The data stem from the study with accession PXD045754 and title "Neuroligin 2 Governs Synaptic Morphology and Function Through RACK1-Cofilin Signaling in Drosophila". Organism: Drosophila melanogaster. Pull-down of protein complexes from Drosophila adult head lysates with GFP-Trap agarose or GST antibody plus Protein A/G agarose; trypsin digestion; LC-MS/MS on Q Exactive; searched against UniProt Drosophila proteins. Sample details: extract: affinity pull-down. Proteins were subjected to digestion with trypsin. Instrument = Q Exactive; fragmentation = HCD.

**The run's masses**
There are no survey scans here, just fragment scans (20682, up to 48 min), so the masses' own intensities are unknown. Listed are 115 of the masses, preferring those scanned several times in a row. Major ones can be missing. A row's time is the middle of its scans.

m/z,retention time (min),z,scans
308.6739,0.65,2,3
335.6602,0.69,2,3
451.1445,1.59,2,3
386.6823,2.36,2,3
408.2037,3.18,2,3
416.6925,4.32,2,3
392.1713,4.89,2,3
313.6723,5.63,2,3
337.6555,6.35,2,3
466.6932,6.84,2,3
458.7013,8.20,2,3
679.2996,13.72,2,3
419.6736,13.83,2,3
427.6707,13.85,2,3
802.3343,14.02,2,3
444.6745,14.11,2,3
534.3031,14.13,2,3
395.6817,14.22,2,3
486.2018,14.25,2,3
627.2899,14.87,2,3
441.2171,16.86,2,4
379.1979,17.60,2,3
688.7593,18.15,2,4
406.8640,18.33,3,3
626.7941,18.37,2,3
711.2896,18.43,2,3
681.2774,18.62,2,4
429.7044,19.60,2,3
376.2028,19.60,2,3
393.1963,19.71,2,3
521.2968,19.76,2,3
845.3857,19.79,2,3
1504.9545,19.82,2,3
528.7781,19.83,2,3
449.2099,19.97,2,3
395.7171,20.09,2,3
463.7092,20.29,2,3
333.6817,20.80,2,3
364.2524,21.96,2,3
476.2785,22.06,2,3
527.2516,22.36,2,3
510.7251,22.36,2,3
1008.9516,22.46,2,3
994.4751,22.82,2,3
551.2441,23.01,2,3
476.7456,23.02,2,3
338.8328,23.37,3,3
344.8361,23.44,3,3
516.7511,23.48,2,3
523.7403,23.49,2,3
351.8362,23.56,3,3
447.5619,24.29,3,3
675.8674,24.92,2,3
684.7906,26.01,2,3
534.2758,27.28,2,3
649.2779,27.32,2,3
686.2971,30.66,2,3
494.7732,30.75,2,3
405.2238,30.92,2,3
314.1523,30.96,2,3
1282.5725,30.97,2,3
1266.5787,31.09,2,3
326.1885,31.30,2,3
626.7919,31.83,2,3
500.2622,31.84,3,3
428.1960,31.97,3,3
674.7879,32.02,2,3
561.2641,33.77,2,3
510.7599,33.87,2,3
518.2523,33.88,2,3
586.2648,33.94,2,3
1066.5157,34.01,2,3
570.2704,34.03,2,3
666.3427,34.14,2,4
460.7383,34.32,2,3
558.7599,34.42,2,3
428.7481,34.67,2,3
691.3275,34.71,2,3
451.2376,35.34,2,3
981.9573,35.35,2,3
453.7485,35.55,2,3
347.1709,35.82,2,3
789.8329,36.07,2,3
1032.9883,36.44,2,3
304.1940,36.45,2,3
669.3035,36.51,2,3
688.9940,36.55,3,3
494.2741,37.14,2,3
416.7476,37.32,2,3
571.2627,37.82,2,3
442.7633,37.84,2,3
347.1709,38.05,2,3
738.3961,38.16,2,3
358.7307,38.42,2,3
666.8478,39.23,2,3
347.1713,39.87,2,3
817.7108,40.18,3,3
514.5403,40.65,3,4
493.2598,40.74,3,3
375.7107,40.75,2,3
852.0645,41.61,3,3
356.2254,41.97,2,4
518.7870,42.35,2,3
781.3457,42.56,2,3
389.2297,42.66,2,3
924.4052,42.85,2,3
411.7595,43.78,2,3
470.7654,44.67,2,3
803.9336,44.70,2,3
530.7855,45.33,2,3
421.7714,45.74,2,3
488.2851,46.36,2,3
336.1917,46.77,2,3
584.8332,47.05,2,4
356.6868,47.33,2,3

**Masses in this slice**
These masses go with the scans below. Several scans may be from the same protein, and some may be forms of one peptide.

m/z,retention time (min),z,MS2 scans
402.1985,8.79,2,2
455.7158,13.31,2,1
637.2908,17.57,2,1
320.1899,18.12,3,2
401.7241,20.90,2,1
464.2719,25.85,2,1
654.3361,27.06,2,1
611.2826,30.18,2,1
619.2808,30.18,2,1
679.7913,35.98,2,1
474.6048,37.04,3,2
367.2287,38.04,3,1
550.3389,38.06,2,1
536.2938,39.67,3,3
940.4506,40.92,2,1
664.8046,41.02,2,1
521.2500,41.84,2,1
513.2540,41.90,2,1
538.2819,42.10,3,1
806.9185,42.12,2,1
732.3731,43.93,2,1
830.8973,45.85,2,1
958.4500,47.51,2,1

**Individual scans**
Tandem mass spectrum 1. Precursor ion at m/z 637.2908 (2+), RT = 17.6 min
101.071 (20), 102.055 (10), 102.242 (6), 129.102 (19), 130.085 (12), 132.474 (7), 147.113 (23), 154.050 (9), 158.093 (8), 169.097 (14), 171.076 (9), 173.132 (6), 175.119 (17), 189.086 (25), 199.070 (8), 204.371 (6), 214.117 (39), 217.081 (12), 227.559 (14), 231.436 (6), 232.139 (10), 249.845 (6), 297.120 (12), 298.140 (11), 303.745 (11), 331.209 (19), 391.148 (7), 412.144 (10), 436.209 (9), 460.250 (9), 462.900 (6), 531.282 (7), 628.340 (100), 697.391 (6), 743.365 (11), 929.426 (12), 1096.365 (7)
Top candidate: SEQGEDPAEVGR (good, 90%)
Protein: a variant or close relative of cAMP-dependent protein kinase type I regulatory subunit (Pka-R1, P16905)
Ions assigned:
- Imm-Q, 101.07
- Imm-E, 102.06
- y1-17, 158.09
- PA internal, 169.10
- y1, 175.12
- a2, 189.09
- b2-18, 199.07
- b2, 217.08
- y2, 232.14
- PAE internal, 298.14
- y3, 331.21
- y4, 460.25
- y5, 531.28
- y6, 628.34
- y7, 743.37
- y9, 929.43

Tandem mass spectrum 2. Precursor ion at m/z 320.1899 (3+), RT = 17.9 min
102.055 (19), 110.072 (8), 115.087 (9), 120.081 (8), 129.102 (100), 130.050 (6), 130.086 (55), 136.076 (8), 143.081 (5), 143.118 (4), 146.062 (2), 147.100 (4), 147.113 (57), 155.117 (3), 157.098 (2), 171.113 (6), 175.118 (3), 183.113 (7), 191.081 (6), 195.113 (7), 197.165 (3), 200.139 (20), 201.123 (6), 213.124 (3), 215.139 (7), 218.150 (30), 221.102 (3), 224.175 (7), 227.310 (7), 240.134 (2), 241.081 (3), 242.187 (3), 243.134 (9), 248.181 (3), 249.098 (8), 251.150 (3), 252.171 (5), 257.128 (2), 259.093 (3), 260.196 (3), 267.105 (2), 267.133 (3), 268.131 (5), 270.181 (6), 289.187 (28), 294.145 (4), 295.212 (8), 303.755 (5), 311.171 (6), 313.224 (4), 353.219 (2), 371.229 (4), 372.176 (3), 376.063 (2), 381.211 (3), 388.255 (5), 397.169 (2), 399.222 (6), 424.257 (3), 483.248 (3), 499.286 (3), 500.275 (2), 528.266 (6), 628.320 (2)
Top candidate: AKLEEVAAK (good, 90%)
Protein: Arginine kinase 1 (Argk1, P48610)
Ions assigned:
- Imm-E, 102.06
- AA-28 internal, 115.09
- y1-18, 129.10
- y1-17, 130.09
- AA internal, 143.08
- VA-28 internal, 143.12
- y1, 147.11
- VA internal, 171.11
- b2-17, 183.11
- b2, 200.14
- y2-17, 201.12
- b4-17^2, 213.12
- LE-28 internal, 215.14
- y2, 218.15
- EE-18 internal, 241.08
- KL internal, 242.19
- LE internal, 243.13
- EE internal, 259.09
- y3, 289.19
- b3-18, 295.21
- b3, 313.22
- y4-17, 371.23
- LEE internal, 372.18
- y4, 388.26
- b4-18, 424.26
- y5-18, 499.29
- y5-17, 500.28

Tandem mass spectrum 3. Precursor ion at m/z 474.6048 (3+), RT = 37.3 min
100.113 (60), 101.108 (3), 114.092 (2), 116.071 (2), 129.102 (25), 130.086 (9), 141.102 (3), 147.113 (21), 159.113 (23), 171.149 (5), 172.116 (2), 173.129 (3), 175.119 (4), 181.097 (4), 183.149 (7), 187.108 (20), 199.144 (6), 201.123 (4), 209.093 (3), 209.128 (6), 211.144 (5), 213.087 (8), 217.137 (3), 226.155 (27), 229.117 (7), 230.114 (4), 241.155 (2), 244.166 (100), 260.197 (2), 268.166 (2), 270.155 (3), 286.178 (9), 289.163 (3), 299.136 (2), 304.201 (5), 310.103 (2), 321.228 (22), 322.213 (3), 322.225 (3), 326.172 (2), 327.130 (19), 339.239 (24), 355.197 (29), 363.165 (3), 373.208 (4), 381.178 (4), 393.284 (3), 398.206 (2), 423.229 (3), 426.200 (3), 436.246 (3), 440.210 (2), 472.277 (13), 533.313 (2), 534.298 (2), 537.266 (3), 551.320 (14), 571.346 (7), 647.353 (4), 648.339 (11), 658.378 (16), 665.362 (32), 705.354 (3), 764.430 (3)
Top candidate: KPLPDNVSVVEPK (firm, 99%)
Protein: Small ribosomal subunit protein uS3 (RpS3, Q06559)
Ions assigned:
- a1, 101.11
- y1-18, 129.10
- y1-17, 130.09
- y1, 147.11
- VV-28 internal, 171.15
- PL-28 internal, 183.15
- y3^2, 187.11
- VV internal, 199.14
- VE-28 internal, 201.12
- b2-17, 209.13
- PL internal, 211.14
- PD internal, 213.09
- b2, 226.16
- VE internal, 229.12
- y2, 244.17
- y5^2, 286.18
- b3-18, 321.23
- b3-17, 322.21
- LPD internal, 326.17
- PDN internal, 327.13
- b3, 339.24
- y3-18, 355.20
- y3, 373.21
- PDNV internal, 426.20
- y8^2, 436.25
- y4, 472.28
- b5-18, 533.31
- b5-17, 534.30
- PLPDN internal, 537.27
- b5, 551.32
- y5, 571.35
- y12^2, 647.35
- b6-17, 648.34
- y6, 658.38
- b6, 665.36
- b7, 764.43

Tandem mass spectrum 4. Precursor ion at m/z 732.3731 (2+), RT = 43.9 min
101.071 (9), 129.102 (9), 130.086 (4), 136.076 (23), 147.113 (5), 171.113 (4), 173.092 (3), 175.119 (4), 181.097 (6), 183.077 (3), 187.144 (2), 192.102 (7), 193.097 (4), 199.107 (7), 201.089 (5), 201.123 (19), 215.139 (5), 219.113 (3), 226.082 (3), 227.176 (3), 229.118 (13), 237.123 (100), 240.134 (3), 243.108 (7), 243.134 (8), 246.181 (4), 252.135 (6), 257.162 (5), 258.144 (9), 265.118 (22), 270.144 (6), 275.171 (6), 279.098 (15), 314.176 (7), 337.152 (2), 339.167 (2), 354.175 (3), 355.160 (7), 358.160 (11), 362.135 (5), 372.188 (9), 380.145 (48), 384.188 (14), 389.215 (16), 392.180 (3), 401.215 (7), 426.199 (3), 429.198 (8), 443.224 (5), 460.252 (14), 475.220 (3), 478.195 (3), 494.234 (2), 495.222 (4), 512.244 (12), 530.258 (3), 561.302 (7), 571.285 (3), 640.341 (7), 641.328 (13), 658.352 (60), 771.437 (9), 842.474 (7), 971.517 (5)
Top candidate: TYDLEALPTANQK (firm, 99%)
Protein: Acetyl-CoA carboxylase, isoform A (Acc, A1Z784)
Ions assigned:
- Imm-Q, 101.07
- y1-18, 129.10
- y1-17, 130.09
- Imm-Y, 136.08
- y1, 147.11
- PT-28 internal, 171.11
- TA internal, 173.09
- PT-18 internal, 181.10
- EA-18 internal, 183.08
- PT internal, 199.11
- EA internal, 201.09
- DL-28 internal, 201.12
- LE-28 internal, 215.14
- DL internal, 229.12
- a2, 237.12
- NQ internal, 243.11
- LE internal, 243.13
- PTA-18 internal, 252.14
- y2-18, 257.16
- y2-17, 258.14
- b2, 265.12
- PTA internal, 270.14
- y2, 275.17
- YD internal, 279.10
- DLE internal, 358.16
- b3-18, 362.14
- y3-17, 372.19
- b3, 380.15
- PTAN internal, 384.19
- y3, 389.22
- YDL internal, 392.18
- DLEA internal, 429.20
- y4-17, 443.22
- y4, 460.25
- b4-18, 475.22
- PTANQ internal, 512.24
- y5, 561.30
- y6-18, 640.34
- y6-17, 641.33
- y6, 658.35
- y7, 771.44
- y8, 842.47
- y9, 971.52

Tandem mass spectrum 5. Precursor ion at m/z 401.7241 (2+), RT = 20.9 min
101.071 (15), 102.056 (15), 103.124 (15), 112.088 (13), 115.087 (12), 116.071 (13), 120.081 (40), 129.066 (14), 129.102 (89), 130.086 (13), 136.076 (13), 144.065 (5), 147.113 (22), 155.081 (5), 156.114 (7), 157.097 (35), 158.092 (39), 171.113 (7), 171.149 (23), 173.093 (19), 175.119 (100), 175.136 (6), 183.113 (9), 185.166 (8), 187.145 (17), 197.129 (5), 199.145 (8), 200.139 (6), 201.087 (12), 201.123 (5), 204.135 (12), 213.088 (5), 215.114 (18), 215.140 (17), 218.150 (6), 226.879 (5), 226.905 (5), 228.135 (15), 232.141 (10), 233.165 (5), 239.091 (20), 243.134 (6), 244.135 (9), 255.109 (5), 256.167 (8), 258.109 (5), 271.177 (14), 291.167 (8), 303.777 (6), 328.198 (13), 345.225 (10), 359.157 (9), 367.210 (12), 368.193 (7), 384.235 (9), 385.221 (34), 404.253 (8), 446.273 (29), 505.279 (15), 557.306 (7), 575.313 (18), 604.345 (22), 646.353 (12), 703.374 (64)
Top candidate: VGAETLGR (firm, 99%)
Protein: ATP synthase subunit beta, mitochondrial (ATPsynbeta, Q05825)
Ions assigned:
- GA-28 internal, 101.07
- Imm-E, 102.06
- Imm-R-17, 112.09
- GA internal, 129.07
- a2, 129.10
- b2, 157.10
- y1-17, 158.09
- LG internal, 171.11
- AE-28 internal, 173.09
- y1, 175.12
- TL-28 internal, 187.15
- TL-18 internal, 197.13
- a3, 200.14
- AE internal, 201.09
- y2-17, 215.11
- TL internal, 215.14
- b3, 228.14
- y2, 232.14
- GAE internal, 258.11
- y3-17, 328.20
- y3, 345.23
- GAET internal, 359.16
- y4, 446.27
- y5-18, 557.31
- y5, 575.31
- y6, 646.35
- y7, 703.37

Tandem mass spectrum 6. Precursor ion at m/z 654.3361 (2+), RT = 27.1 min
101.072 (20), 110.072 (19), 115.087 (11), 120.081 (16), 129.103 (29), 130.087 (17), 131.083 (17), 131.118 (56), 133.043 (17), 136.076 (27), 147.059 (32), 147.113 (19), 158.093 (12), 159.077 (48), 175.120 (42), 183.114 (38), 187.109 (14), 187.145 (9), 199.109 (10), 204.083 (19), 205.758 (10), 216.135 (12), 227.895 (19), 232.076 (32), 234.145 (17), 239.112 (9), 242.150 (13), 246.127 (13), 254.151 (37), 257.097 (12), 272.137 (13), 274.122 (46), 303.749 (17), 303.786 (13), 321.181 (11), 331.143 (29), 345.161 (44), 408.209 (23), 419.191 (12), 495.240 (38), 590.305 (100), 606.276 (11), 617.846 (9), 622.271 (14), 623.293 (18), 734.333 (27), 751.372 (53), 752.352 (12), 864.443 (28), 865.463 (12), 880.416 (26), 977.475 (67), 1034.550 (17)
Top candidate: IC(cam)AVIQQSSSSK (firm, 99%)
Protein: SD01848p (CPT2, Q8MQY1)
Ions assigned:
- Imm-Q, 101.07
- y1-18, 129.10
- y1-17, 130.09
- Imm-C(cam), 133.04
- y1, 147.11
- y2-18, 216.14
- y2, 234.15
- a2, 246.13
- b2, 274.12
- y3, 321.18
- C(cam)AV internal, 331.14
- b3, 345.16
- y4, 408.21
- y5, 495.24
- y6-17, 606.28
- y6, 623.29
- y7-17, 734.33
- y7, 751.37
- y8, 864.44
- y10, 1034.55

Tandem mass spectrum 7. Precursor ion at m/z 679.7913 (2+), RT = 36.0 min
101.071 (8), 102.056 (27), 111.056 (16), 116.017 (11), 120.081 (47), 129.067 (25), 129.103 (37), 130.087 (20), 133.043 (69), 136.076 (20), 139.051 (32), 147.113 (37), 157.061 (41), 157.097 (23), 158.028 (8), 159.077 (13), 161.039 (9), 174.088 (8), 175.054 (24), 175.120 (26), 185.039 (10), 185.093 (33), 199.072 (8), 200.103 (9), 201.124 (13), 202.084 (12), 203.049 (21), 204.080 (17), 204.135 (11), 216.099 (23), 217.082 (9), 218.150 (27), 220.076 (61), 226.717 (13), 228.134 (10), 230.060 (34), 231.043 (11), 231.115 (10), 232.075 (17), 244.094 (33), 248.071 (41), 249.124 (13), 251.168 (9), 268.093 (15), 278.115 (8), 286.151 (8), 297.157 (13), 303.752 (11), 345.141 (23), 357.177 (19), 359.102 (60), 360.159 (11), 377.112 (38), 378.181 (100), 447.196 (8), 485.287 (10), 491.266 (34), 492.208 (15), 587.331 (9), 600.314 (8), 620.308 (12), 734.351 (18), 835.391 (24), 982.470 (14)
Top candidate: C(cam)SEFTNEIC(cam)AK (firm, 99%)
Protein: Probable isocitrate dehydrogenase [NAD] subunit alpha, mitochondrial (Idh3a, Q9VWH4)
Ions assigned:
- Imm-E, 102.06
- Imm-F, 120.08
- y1-18, 129.10
- y1-17, 130.09
- a1, 133.04
- y1, 147.11
- SE-18 internal, 199.07
- y2-17, 201.12
- C(cam)A-28 internal, 204.08
- TN internal, 216.10
- SE internal, 217.08
- y2, 218.15
- a2, 220.08
- b2-18, 230.06
- FT-18 internal, 231.12
- C(cam)A internal, 232.08
- NE internal, 244.09
- b2, 248.07
- FT internal, 249.12
- TNE internal, 345.14
- NEI internal, 357.18
- b3-18, 359.10
- b3, 377.11
- y3, 378.18
- y4, 491.27
- EFTN internal, 492.21
- y5, 620.31
- y6, 734.35
- y7, 835.39
- y8, 982.47

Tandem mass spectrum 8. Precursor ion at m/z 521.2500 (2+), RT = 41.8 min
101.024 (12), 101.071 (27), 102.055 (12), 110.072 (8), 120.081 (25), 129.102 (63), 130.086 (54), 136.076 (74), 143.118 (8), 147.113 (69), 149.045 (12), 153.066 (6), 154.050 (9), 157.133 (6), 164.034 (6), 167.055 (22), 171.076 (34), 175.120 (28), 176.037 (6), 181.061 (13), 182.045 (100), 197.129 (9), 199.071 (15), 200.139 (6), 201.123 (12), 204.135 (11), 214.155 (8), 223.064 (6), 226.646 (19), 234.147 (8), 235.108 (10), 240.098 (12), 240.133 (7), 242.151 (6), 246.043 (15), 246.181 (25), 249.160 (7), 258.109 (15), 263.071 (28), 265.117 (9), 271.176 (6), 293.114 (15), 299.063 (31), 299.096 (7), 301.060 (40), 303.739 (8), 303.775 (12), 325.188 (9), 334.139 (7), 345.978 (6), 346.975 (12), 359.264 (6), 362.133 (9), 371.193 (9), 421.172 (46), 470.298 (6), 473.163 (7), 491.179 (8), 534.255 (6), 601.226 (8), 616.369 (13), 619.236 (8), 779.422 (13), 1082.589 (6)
Top candidate: DM(ox)YEQIVK (firm, 99%)
Protein: Acetyl-CoA carboxylase, isoform A (Acc, A1Z784)
Ions assigned:
- Imm-Q, 101.07
- Imm-E, 102.06
- y1-18, 129.10
- y1-17, 130.09
- Imm-Y, 136.08
- y1, 147.11
- b2-64, 199.07
- y2, 246.18
- b2, 263.07
- y3, 359.26
- b3-64, 362.13
- EQI internal, 371.19
- YEQ internal, 421.17
- y4-17, 470.30
- b4-64, 491.18
- YEQI internal, 534.26
- y5, 616.37
- b5-64, 619.24
- y6, 779.42

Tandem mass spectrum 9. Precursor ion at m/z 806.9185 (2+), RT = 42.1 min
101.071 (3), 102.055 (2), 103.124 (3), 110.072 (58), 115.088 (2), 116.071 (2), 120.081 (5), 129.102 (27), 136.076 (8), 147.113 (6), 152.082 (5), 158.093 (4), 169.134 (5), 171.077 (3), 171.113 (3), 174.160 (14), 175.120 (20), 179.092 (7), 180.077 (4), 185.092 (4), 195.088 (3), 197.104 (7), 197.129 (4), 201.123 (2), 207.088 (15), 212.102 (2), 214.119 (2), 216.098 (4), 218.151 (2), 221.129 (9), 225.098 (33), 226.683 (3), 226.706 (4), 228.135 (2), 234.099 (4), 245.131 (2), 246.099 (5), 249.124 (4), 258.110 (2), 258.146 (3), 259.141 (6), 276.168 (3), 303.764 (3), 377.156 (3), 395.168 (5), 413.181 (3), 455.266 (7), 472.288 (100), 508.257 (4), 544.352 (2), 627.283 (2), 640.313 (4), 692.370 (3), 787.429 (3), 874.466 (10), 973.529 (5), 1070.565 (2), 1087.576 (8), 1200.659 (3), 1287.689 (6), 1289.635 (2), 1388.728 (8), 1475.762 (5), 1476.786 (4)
Top candidate: HSTSINVSLSDPVTR (firm, 99%)
Protein: Acetyl-CoA carboxylase, isoform A (Acc, A1Z784)
Ions assigned:
- Imm-H, 110.07
- y1-17, 158.09
- PV-28 internal, 169.13
- y1, 175.12
- a2, 197.10
- PV internal, 197.13
- SI internal, 201.12
- b2-18, 207.09
- NV internal, 214.12
- b2, 225.10
- IN internal, 228.14
- y2-17, 259.14
- y2, 276.17
- b4-18, 395.17
- b4, 413.18
- y4-17, 455.27
- y4, 472.29
- b5-18, 508.26
- b6, 640.31
- y7, 787.43
- y8, 874.47
- y9, 973.53
- y10-17, 1070.57
- y10, 1087.58
- y11, 1200.66
- y12, 1287.69
- y13, 1388.73
- y14, 1475.76

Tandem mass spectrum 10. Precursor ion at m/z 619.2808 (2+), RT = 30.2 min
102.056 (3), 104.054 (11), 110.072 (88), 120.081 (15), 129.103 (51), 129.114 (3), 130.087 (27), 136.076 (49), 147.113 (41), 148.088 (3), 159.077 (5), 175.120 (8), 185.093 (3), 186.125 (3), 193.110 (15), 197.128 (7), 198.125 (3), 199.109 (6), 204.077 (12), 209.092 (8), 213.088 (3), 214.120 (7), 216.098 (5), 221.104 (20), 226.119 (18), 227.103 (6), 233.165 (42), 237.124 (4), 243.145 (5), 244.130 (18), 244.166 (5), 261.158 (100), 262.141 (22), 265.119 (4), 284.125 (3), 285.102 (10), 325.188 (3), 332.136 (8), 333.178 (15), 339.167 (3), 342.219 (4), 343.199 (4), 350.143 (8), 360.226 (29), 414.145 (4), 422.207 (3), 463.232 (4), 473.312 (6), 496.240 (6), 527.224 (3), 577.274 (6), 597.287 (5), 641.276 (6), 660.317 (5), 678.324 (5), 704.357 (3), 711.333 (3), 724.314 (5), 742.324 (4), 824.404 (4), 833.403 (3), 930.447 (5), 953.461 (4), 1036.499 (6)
Top candidate: HM(ox)ELNTYADK (firm, 99%)
Protein: Probable isocitrate dehydrogenase [NAD] subunit alpha, mitochondrial (Idh3a, Q9VWH4)
Ions assigned:
- Imm-E, 102.06
- Imm-M, 104.05
- Imm-H, 110.07
- y1-18, 129.10
- y1-17, 130.09
- Imm-Y, 136.08
- y1, 147.11
- NT internal, 216.10
- b2-64, 221.10
- TY-28 internal, 237.12
- y2-18, 244.13
- y2, 262.14
- TY internal, 265.12
- b2, 285.10
- y3, 333.18
- b3, 414.15
- b4-64, 463.23
- y4, 496.24
- b5-64, 577.27
- y5, 597.29
- b5, 641.28
- b6-64, 678.32
- y6, 711.33
- b6-18, 724.31
- b6, 742.32
- y8, 953.46
- y9-64, 1036.50

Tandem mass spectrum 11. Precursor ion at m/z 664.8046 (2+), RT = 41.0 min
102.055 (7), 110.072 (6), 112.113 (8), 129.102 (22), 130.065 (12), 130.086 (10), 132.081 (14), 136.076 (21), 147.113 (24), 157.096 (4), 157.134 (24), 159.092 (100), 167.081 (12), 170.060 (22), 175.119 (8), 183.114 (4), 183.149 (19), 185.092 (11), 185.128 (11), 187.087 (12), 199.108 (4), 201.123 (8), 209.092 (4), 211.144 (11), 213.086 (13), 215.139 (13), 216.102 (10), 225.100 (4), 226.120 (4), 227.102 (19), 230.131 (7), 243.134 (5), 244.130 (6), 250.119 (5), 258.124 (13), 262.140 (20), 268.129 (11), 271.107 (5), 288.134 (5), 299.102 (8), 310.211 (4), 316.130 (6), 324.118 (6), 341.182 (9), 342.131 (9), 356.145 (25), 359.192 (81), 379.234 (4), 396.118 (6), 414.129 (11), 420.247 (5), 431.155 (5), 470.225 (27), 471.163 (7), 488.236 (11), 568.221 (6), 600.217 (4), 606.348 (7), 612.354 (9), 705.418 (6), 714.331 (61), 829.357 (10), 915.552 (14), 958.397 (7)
Top candidate: IAWEDPEEPDK (firm, 99%)
Protein: Acetyl-CoA carboxylase, isoform A (Acc, A1Z784)
Ions assigned:
- Imm-E, 102.06
- y1-18, 129.10
- y1-17, 130.09
- y1, 147.11
- a2, 157.13
- Imm-W, 159.09
- DP-28 internal, 185.09
- b2, 185.13
- PE-28 internal, 199.11
- PE-18 internal, 209.09
- DP internal, 213.09
- PE internal, 227.10
- AW-28 internal, 230.13
- y2-18, 244.13
- AW internal, 258.12
- y2, 262.14
- WE-28 internal, 288.13
- WE internal, 316.13
- EDP-18 internal, 324.12
- y3-18, 341.18
- EDP internal, 342.13
- PEE internal, 356.15
- y3, 359.19
- WED internal, 431.16
- y4-18, 470.23
- y4, 488.24
- PEEPD internal, 568.22
- y6, 714.33
- y7, 829.36
- y8, 958.40
Likely also present: GAPSTPLVSVATTK, 2+, precursor 664.87. Ions: b3 226.12, y4 420.25, y6 606.35, y7 705.42, y9 915.55

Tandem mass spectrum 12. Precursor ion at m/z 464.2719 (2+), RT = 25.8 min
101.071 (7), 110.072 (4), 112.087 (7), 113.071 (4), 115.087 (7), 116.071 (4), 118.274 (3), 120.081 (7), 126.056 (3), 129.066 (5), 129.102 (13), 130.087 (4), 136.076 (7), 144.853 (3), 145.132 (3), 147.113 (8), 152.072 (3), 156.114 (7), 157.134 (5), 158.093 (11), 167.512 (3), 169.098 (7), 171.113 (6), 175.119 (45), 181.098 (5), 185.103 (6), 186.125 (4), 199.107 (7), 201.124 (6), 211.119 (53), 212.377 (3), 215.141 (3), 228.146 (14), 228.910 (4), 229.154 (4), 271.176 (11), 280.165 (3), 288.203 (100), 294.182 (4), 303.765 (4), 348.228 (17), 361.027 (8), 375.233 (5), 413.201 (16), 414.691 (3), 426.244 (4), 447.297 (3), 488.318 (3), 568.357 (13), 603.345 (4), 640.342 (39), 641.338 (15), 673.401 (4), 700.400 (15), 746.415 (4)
Top candidate: ARPTVDIR (good, 95%)
Protein: Acetyl-CoA carboxylase, isoform A (Acc, A1Z784)
Ions assigned:
- Imm-R-17, 112.09
- y1-17, 158.09
- PT-28 internal, 171.11
- y1, 175.12
- PT-18 internal, 181.10
- PT internal, 199.11
- TV internal, 201.12
- b2-17, 211.12
- b2, 228.15
- y2-17, 271.18
- y2, 288.20
- PTVD internal, 413.20
- b4, 426.24
- y5, 603.35
- b6, 640.34
- y6, 700.40

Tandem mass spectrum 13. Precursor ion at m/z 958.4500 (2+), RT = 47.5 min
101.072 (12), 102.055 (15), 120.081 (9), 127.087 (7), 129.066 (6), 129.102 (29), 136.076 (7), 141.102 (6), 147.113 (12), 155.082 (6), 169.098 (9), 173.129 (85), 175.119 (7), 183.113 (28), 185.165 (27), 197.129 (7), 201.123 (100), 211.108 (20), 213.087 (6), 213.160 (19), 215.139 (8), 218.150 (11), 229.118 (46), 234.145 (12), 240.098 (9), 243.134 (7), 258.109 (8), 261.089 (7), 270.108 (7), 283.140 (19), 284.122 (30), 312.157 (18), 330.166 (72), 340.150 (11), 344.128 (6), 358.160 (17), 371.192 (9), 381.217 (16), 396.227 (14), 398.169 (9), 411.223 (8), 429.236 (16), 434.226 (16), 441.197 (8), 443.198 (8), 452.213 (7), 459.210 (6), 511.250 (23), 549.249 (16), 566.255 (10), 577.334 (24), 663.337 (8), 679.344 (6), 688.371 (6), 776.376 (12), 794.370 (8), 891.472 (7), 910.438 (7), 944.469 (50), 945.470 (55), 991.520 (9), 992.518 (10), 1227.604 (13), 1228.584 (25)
Top candidate: TVEVEMPADPANLDSEAK (firm, 99%)
Protein: Acetyl-CoA carboxylase, isoform A (Acc, A1Z784)
Ions assigned:
- Imm-E, 102.06
- y1-18, 129.10
- PA-28 internal, 141.10
- y1, 147.11
- PA internal, 169.10
- a2, 173.13
- b2-18, 183.11
- b2, 201.12
- VE-18 internal, 211.11
- DP internal, 213.09
- y2, 218.15
- VE internal, 229.12
- EM internal, 261.09
- PAN internal, 283.14
- PAD internal, 284.12
- b3-18, 312.16
- b3, 330.17
- EVE-18 internal, 340.15
- EVE internal, 358.16
- PANL internal, 396.23
- DPAN internal, 398.17
- b4-18, 411.22
- b4, 429.24
- y4, 434.23
- PADPA internal, 452.21
- PANLD internal, 511.25
- y5, 549.25
- PADPAN internal, 566.26
- y7, 776.38
- y9, 944.47
- y9 13C, 945.47
- y12, 1227.60

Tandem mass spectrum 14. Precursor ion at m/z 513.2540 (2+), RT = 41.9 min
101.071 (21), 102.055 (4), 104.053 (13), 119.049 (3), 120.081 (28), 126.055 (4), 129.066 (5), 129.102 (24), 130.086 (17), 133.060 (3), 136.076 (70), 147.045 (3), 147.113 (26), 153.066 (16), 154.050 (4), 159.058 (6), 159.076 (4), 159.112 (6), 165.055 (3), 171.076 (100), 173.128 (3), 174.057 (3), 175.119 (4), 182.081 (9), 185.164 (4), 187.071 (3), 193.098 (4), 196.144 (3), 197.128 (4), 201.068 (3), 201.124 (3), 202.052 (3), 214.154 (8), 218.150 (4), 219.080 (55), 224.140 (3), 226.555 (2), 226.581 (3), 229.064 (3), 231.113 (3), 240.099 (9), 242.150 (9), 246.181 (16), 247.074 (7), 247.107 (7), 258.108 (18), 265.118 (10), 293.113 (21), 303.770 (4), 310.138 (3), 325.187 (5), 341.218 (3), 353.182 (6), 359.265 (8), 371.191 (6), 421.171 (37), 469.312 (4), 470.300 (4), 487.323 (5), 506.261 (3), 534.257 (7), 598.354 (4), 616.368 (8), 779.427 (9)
Against scan 8, the neutral mass is about 15.99 Da lighter. Shared peaks include scan 8's y1, y2, y3, y5 and y6. Shifted by that mass: scan 8's b2 to 247.07.
Top candidate: DMYEQIVK (firm, 99%)
Protein: Acetyl-CoA carboxylase, isoform A (Acc, A1Z784)
Ions assigned:
- Imm-Q, 101.07
- Imm-E, 102.06
- Imm-M, 104.05
- y1-18, 129.10
- y1-17, 130.09
- Imm-Y, 136.08
- y1, 147.11
- a2, 219.08
- b2-18, 229.06
- y2, 246.18
- b2, 247.07
- QIV internal, 341.22
- EQI-18 internal, 353.18
- y3, 359.27
- EQI internal, 371.19
- YEQ internal, 421.17
- y4-18, 469.31
- y4-17, 470.30
- y4, 487.32
- YEQI internal, 534.26
- y5-18, 598.35
- y5, 616.37
- y6, 779.43

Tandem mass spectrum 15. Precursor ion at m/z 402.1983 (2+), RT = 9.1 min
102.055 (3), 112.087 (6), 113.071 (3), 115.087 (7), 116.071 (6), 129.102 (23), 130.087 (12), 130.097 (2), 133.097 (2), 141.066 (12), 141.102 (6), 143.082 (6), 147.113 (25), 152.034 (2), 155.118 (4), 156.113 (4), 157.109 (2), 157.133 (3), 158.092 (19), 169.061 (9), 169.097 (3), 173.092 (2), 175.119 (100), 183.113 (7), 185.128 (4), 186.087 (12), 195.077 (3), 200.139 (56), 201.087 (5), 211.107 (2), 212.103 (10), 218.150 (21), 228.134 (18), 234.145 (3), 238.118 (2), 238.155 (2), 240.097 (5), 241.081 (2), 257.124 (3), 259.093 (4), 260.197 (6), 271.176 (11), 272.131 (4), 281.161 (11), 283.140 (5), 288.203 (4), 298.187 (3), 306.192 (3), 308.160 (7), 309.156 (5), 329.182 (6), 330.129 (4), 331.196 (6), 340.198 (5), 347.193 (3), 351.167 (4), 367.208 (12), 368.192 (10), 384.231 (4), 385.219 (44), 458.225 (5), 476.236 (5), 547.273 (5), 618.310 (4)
Top candidate: ANAAEEAK (firm, 99%)
Protein: Acetyl-CoA carboxylase, isoform A (Acc, A1Z784)
Ions assigned:
- Imm-E, 102.06
- y1-18, 129.10
- y1-17, 130.09
- y1, 147.11
- a2, 158.09
- b2-17, 169.06
- b2, 186.09
- y2-18, 200.14
- y2, 218.15
- b3-17, 240.10
- b3, 257.12
- y3-18, 329.18
- AEE internal, 330.13
- y3, 347.19
- y4-18, 458.23
- y4, 476.24
- y5, 547.27
- y6, 618.31

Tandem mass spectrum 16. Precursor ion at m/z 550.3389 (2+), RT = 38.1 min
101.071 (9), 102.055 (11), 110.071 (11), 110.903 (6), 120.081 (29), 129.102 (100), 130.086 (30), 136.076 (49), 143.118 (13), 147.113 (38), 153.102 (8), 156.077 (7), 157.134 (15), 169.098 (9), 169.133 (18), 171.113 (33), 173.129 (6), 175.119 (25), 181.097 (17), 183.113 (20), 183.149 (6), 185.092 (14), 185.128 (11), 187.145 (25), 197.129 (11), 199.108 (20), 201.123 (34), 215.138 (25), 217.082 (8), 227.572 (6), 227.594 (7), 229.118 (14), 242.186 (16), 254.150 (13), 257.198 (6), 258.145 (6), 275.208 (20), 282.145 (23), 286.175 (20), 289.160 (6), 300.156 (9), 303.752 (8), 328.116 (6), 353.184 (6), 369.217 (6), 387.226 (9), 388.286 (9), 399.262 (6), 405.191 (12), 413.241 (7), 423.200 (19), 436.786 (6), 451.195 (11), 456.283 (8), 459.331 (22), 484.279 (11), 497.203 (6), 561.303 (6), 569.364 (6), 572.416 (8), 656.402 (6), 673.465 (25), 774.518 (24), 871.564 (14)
Top candidate: LDPTTIALKK (firm, 99%)
Protein: Acetyl-CoA carboxylase, isoform A (Acc, A1Z784)
Ions assigned:
- y1-18, 129.10
- y1-17, 130.09
- y1, 147.11
- a2, 201.12
- b2, 229.12
- y2-18, 257.20
- y2, 275.21
- PTT-18 internal, 282.15
- TIA internal, 286.18
- PTT internal, 300.16
- TTIA internal, 387.23
- y3, 388.29
- TIAL internal, 399.26
- PTTI internal, 413.24
- y4, 459.33
- PTTIA internal, 484.28
- y5, 572.42
- y6, 673.47
- y7, 774.52
- y8, 871.56

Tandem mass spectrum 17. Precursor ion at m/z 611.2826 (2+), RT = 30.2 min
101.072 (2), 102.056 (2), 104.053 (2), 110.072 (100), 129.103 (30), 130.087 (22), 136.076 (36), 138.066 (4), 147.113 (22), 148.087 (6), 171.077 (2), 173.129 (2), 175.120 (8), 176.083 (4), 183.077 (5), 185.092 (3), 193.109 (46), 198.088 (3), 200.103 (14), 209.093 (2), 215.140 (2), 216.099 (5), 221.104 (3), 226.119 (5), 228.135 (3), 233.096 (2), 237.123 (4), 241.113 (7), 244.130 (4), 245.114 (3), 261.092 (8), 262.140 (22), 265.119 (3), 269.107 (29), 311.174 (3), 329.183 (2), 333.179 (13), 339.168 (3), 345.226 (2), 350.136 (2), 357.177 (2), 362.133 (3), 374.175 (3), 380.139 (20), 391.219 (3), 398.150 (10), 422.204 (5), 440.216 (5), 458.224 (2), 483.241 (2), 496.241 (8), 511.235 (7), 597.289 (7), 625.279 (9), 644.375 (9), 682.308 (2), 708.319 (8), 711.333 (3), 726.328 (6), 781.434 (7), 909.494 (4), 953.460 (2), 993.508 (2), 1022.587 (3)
Against scan 10, the neutral mass is about 16.00 Da lighter. Shared peaks include that scan's y1, y2, y3, y4, y5, y6 and y8. Shifted by that mass: that scan's b2 to 269.11, b3 to 398.15, b5 to 625.28, b6 to 726.33.
Top candidate: HMELNTYADK (firm, 99%)
Protein: Probable isocitrate dehydrogenase [NAD] subunit alpha, mitochondrial (Idh3a, Q9VWH4)
Ions assigned:
- Imm-E, 102.06
- Imm-M, 104.05
- Imm-H, 110.07
- y1-18, 129.10
- y1-17, 130.09
- Imm-Y, 136.08
- y1, 147.11
- NT-18 internal, 198.09
- NT internal, 216.10
- LN internal, 228.14
- ME-28 internal, 233.10
- TY-28 internal, 237.12
- a2, 241.11
- y2-18, 244.13
- y2-17, 245.11
- ME internal, 261.09
- y2, 262.14
- TY internal, 265.12
- b2, 269.11
- LNT-18 internal, 311.17
- LNT internal, 329.18
- y3, 333.18
- ELN-18 internal, 339.17
- YAD internal, 350.14
- ELN internal, 357.18
- MEL internal, 374.18
- b3-18, 380.14
- b3, 398.15
- ELNT internal, 458.22
- a4, 483.24
- y4, 496.24
- b4, 511.24
- y5, 597.29
- b5, 625.28
- b6-18, 708.32
- y6, 711.33
- b6, 726.33
- y8, 953.46

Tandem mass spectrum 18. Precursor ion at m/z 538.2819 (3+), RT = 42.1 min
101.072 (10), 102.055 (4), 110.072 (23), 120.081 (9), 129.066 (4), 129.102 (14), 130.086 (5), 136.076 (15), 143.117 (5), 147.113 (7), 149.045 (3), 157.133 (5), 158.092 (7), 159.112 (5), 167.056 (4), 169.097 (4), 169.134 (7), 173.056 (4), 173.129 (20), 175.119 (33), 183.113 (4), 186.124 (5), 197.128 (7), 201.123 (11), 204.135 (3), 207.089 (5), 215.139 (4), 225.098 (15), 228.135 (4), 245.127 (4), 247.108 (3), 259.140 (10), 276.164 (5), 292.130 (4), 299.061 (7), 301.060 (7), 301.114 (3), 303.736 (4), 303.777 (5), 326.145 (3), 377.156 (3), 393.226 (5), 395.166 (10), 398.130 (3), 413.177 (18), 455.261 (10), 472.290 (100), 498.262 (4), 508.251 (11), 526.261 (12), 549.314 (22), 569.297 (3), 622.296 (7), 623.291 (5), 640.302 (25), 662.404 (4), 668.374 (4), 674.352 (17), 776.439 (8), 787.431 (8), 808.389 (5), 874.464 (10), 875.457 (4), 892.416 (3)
Same neutral mass as scan 9, in a different charge state and at about the same time. Recurring here: that scan's b2, b4, b6, y1, y2, y4, y7 and y8.
Top candidate: HSTSINVSLSDPVTR (firm, 99%)
Protein: Acetyl-CoA carboxylase, isoform A (Acc, A1Z784)
Ions assigned:
- Imm-H, 110.07
- y1-17, 158.09
- PV-28 internal, 169.13
- SI-28 internal, 173.13
- y1, 175.12
- SI-18 internal, 183.11
- PV internal, 197.13
- SI internal, 201.12
- b4^2, 207.09
- b2, 225.10
- y4-17^2, 228.14
- y2-17, 259.14
- y2, 276.16
- b3, 326.15
- b4-18, 395.17
- b4, 413.18
- y4-17, 455.26
- y4, 472.29
- b5-18, 508.25
- b5, 526.26
- y5-18, 569.30
- b6-18, 622.30
- b6, 640.30
- y6, 674.35
- y7, 787.43
- b8-18, 808.39
- y8, 874.46

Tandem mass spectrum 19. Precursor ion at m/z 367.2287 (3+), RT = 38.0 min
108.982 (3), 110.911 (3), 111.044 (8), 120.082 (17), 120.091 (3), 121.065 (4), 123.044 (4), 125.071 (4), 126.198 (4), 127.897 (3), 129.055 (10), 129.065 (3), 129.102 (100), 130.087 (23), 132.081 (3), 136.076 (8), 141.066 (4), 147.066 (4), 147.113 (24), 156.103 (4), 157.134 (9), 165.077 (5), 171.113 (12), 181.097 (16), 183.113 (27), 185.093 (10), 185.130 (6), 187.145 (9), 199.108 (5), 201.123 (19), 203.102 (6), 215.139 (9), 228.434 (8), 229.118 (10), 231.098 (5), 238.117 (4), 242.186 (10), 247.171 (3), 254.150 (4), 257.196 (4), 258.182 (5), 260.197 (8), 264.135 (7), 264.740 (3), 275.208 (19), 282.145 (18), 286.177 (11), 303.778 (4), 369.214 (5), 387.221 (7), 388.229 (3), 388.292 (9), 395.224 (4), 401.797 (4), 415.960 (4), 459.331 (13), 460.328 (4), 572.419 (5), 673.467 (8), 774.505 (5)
Same neutral mass as scan 16, in a different charge state and at about the same time. Recurring here: that scan's b2, y1, y2, y3, y4, y5, y6 and y7.
Top candidate: LDPTTIALKK (firm, 99%)
Protein: Acetyl-CoA carboxylase, isoform A (Acc, A1Z784)
Ions assigned:
- y1-18, 129.10
- y1-17, 130.09
- y1, 147.11
- a2, 201.12
- b2, 229.12
- y2-18, 257.20
- y2-17, 258.18
- y2, 275.21
- TIA internal, 286.18
- TTIA internal, 387.22
- y3, 388.29
- y4, 459.33
- y5, 572.42
- y6, 673.47
- y7, 774.51

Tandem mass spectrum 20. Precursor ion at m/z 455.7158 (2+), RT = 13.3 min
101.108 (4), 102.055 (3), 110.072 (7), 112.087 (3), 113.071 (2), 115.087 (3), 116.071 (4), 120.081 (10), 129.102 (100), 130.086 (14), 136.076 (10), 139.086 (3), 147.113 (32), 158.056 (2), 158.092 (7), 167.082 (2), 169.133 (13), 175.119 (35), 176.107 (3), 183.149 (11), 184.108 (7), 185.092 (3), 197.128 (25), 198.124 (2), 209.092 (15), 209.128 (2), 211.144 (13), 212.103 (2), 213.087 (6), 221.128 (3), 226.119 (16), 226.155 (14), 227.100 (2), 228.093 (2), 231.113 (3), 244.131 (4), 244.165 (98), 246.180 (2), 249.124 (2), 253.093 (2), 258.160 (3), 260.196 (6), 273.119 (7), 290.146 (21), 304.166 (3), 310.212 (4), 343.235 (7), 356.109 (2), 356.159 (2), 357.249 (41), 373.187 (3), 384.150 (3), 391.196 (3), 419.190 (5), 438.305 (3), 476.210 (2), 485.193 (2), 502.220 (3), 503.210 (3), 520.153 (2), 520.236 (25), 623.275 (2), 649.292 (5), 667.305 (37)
Top candidate: DKFTEDR (firm, 98%)
Protein: Acetyl-CoA carboxylase, isoform A (Acc, A1Z784)
Ions assigned:
- Imm-K, 101.11
- Imm-E, 102.06
- Imm-R-17, 112.09
- Imm-F, 120.08
- y1-17, 158.09
- y1, 175.12
- b2-18, 226.12
- b2-17, 227.10
- b2, 244.13
- y2-17, 273.12
- y2, 290.15
- b3-18, 373.19
- b3, 391.20
- y3, 419.19
- y4-18, 502.22
- y4-17, 503.21
- y4, 520.24
- y5-18, 649.29
- y5, 667.31

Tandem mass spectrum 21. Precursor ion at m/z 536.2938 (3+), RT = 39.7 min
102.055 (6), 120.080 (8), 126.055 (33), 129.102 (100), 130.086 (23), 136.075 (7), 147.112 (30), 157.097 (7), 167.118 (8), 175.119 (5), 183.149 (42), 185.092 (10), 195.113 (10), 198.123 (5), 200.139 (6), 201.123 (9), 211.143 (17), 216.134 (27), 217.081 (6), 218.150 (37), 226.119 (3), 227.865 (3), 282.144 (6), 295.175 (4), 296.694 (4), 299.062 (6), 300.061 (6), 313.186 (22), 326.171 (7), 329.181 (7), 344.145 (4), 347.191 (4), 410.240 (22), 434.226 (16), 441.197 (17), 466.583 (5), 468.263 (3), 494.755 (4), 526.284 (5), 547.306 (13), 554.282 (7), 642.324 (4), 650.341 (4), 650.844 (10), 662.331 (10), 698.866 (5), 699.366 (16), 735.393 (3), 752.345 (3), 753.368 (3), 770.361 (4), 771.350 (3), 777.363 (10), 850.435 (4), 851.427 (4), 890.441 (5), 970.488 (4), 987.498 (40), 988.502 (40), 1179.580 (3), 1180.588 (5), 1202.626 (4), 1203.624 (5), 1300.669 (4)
Top candidate: IPPPSKPLDDLSEAK (firm, 99%)
Protein: Small ribosomal subunit protein uS3 (RpS3, Q06559)
Ions assigned:
- Imm-E, 102.06
- y1-18, 129.10
- y1-17, 130.09
- y1, 147.11
- a2, 183.15
- y2-18, 200.14
- y2-17, 201.12
- b2, 211.14
- y2, 218.15
- PPS internal, 282.14
- PSK-18 internal, 295.18
- PSK internal, 313.19
- PLD internal, 326.17
- y3-18, 329.18
- LDD internal, 344.15
- y3, 347.19
- PPSK internal, 410.24
- y4, 434.23
- PLDD internal, 441.20
- y5, 547.31
- PLDDL internal, 554.28
- y12^2, 650.34
- y6, 662.33
- y13^2, 698.87
- y7, 777.36
- y8, 890.44
- y9, 987.50
- y9 13C, 988.50
- y11, 1202.63
- y11 13C, 1203.62

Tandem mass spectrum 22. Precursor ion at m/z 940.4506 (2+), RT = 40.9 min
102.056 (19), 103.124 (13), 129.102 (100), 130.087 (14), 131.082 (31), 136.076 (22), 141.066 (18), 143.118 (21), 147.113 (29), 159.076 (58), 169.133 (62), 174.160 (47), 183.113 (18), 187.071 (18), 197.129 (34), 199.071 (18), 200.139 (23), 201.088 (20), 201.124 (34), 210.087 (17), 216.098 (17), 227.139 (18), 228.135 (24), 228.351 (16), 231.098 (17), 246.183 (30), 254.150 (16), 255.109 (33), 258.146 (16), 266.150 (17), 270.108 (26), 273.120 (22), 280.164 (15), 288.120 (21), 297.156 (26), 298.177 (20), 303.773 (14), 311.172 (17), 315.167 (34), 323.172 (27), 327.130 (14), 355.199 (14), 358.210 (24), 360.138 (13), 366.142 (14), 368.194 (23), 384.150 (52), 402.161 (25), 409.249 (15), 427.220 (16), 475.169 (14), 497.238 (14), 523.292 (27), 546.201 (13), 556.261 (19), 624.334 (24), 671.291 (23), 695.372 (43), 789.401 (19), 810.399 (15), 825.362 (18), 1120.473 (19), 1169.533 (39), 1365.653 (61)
Top candidate: GGISAEPVTEEDATNYVK (firm, 99%)
Protein: cAMP-dependent protein kinase type I regulatory subunit (Pka-R1, P16905)
Ions assigned:
- Imm-E, 102.06
- y1-18, 129.10
- y1-17, 130.09
- Imm-Y, 136.08
- y1, 147.11
- a3, 200.14
- b3, 228.14
- y2, 246.18
- GIS internal, 258.15
- SAE-18 internal, 270.11
- PVT-18 internal, 280.16
- SAE internal, 288.12
- b4-18, 297.16
- PVT internal, 298.18
- b4, 315.17
- TEE internal, 360.14
- b5-18, 368.19
- DATN internal, 402.16
- y3, 409.25
- EPVT internal, 427.22
- TEED internal, 475.17
- b6-18, 497.24
- y4, 523.29
- PVTEE internal, 556.26
- y5, 624.33
- PVTEED internal, 671.29
- y6, 695.37
- y7, 810.40
- y10, 1169.53
- y12, 1365.65

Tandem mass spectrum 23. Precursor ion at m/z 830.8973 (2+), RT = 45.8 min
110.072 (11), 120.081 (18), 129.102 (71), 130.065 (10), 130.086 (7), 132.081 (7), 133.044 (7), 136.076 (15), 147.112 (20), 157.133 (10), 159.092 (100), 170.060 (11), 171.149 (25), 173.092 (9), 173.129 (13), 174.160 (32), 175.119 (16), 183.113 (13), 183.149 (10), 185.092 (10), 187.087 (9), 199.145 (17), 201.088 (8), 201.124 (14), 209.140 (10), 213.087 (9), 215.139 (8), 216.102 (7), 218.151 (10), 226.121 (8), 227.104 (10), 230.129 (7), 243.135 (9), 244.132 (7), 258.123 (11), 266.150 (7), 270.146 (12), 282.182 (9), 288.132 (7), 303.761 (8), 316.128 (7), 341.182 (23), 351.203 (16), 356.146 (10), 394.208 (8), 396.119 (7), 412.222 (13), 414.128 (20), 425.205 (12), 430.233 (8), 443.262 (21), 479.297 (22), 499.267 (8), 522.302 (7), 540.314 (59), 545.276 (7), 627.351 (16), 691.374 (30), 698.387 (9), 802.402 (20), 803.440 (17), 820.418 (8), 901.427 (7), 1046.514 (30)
Relative to scan 11, the neutral mass is about 332.19 Da heavier. Recurring here: scan 11's y1. Moved by the same mass: scan 11's y3 to 691.37 (y6 here), y4 to 820.42 (y7 here), y6 to 1046.51 (y9 here).
Top candidate: IAWEDPEEPDKGFK (good, 90%)
Protein: Acetyl-CoA carboxylase, isoform A (Acc, A1Z784)
Ions assigned:
- Imm-F, 120.08
- y1-18, 129.10
- y1-17, 130.09
- y1, 147.11
- a2, 157.13
- Imm-W, 159.09
- PDK internal, 341.18
- y3, 351.20
- PEE internal, 356.15
- y4, 479.30
- y6, 691.37
- y7-18, 802.40
- y7, 820.42
- y9, 1046.51

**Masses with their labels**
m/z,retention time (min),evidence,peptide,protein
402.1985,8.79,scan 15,ANAAEEAK,Acc
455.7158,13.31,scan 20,DKFTEDR,Acc
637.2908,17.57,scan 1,SEQGEDPAEVGR,a variant or close relative of Pka-R1
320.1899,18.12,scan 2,AKLEEVAAK,Argk1
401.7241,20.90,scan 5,VGAETLGR,ATPsynbeta
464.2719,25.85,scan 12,ARPTVDIR,Acc
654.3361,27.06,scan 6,IC(cam)AVIQQSSSSK,CPT2
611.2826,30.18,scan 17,HMELNTYADK,Idh3a
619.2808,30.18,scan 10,HM(ox)ELNTYADK,Idh3a
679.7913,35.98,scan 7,C(cam)SEFTNEIC(cam)AK,Idh3a
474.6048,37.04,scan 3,KPLPDNVSVVEPK,RpS3
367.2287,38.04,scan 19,LDPTTIALKK,Acc
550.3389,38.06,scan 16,LDPTTIALKK,Acc
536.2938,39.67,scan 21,IPPPSKPLDDLSEAK,RpS3
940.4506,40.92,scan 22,GGISAEPVTEEDATNYVK,Pka-R1
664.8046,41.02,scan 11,IAWEDPEEPDK,Acc
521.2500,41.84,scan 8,DM(ox)YEQIVK,Acc
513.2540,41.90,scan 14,DMYEQIVK,Acc
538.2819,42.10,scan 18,HSTSINVSLSDPVTR,Acc
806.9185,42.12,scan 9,HSTSINVSLSDPVTR,Acc
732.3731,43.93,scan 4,TYDLEALPTANQK,Acc
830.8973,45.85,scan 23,IAWEDPEEPDKGFK,Acc
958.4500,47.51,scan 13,TVEVEMPADPANLDSEAK,Acc

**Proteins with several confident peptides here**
- Scans 1 and 22: 2 peptides of cAMP-dependent protein kinase type I regulatory subunit (Pka-R1, P16905) or of its close relatives.
- Scans 3 and 21: 2 peptides of Small ribosomal subunit protein uS3 (RpS3, Q06559). These scans cover residues 204-216 and 230-244 of its 246 residues.
- Scans 4, 8, 9, 11, 12, 13, 14, 15, 16, 18, 19, 20 and 23: 10 peptides of Acetyl-CoA carboxylase, isoform A (Acc, A1Z784). These scans cover residues 1404-1426, 1492-1498, 1518-1530, 1750-1757, 1867-1880, 2123-2140, 2186-2193 and 2271-2280 of its 2482 residues.
- Scans 7, 10 and 17: 2 peptides of Probable isocitrate dehydrogenase [NAD] subunit alpha, mitochondrial (Idh3a, Q9VWH4). These scans cover residues 332-341 and 366-376 of its 377 residues.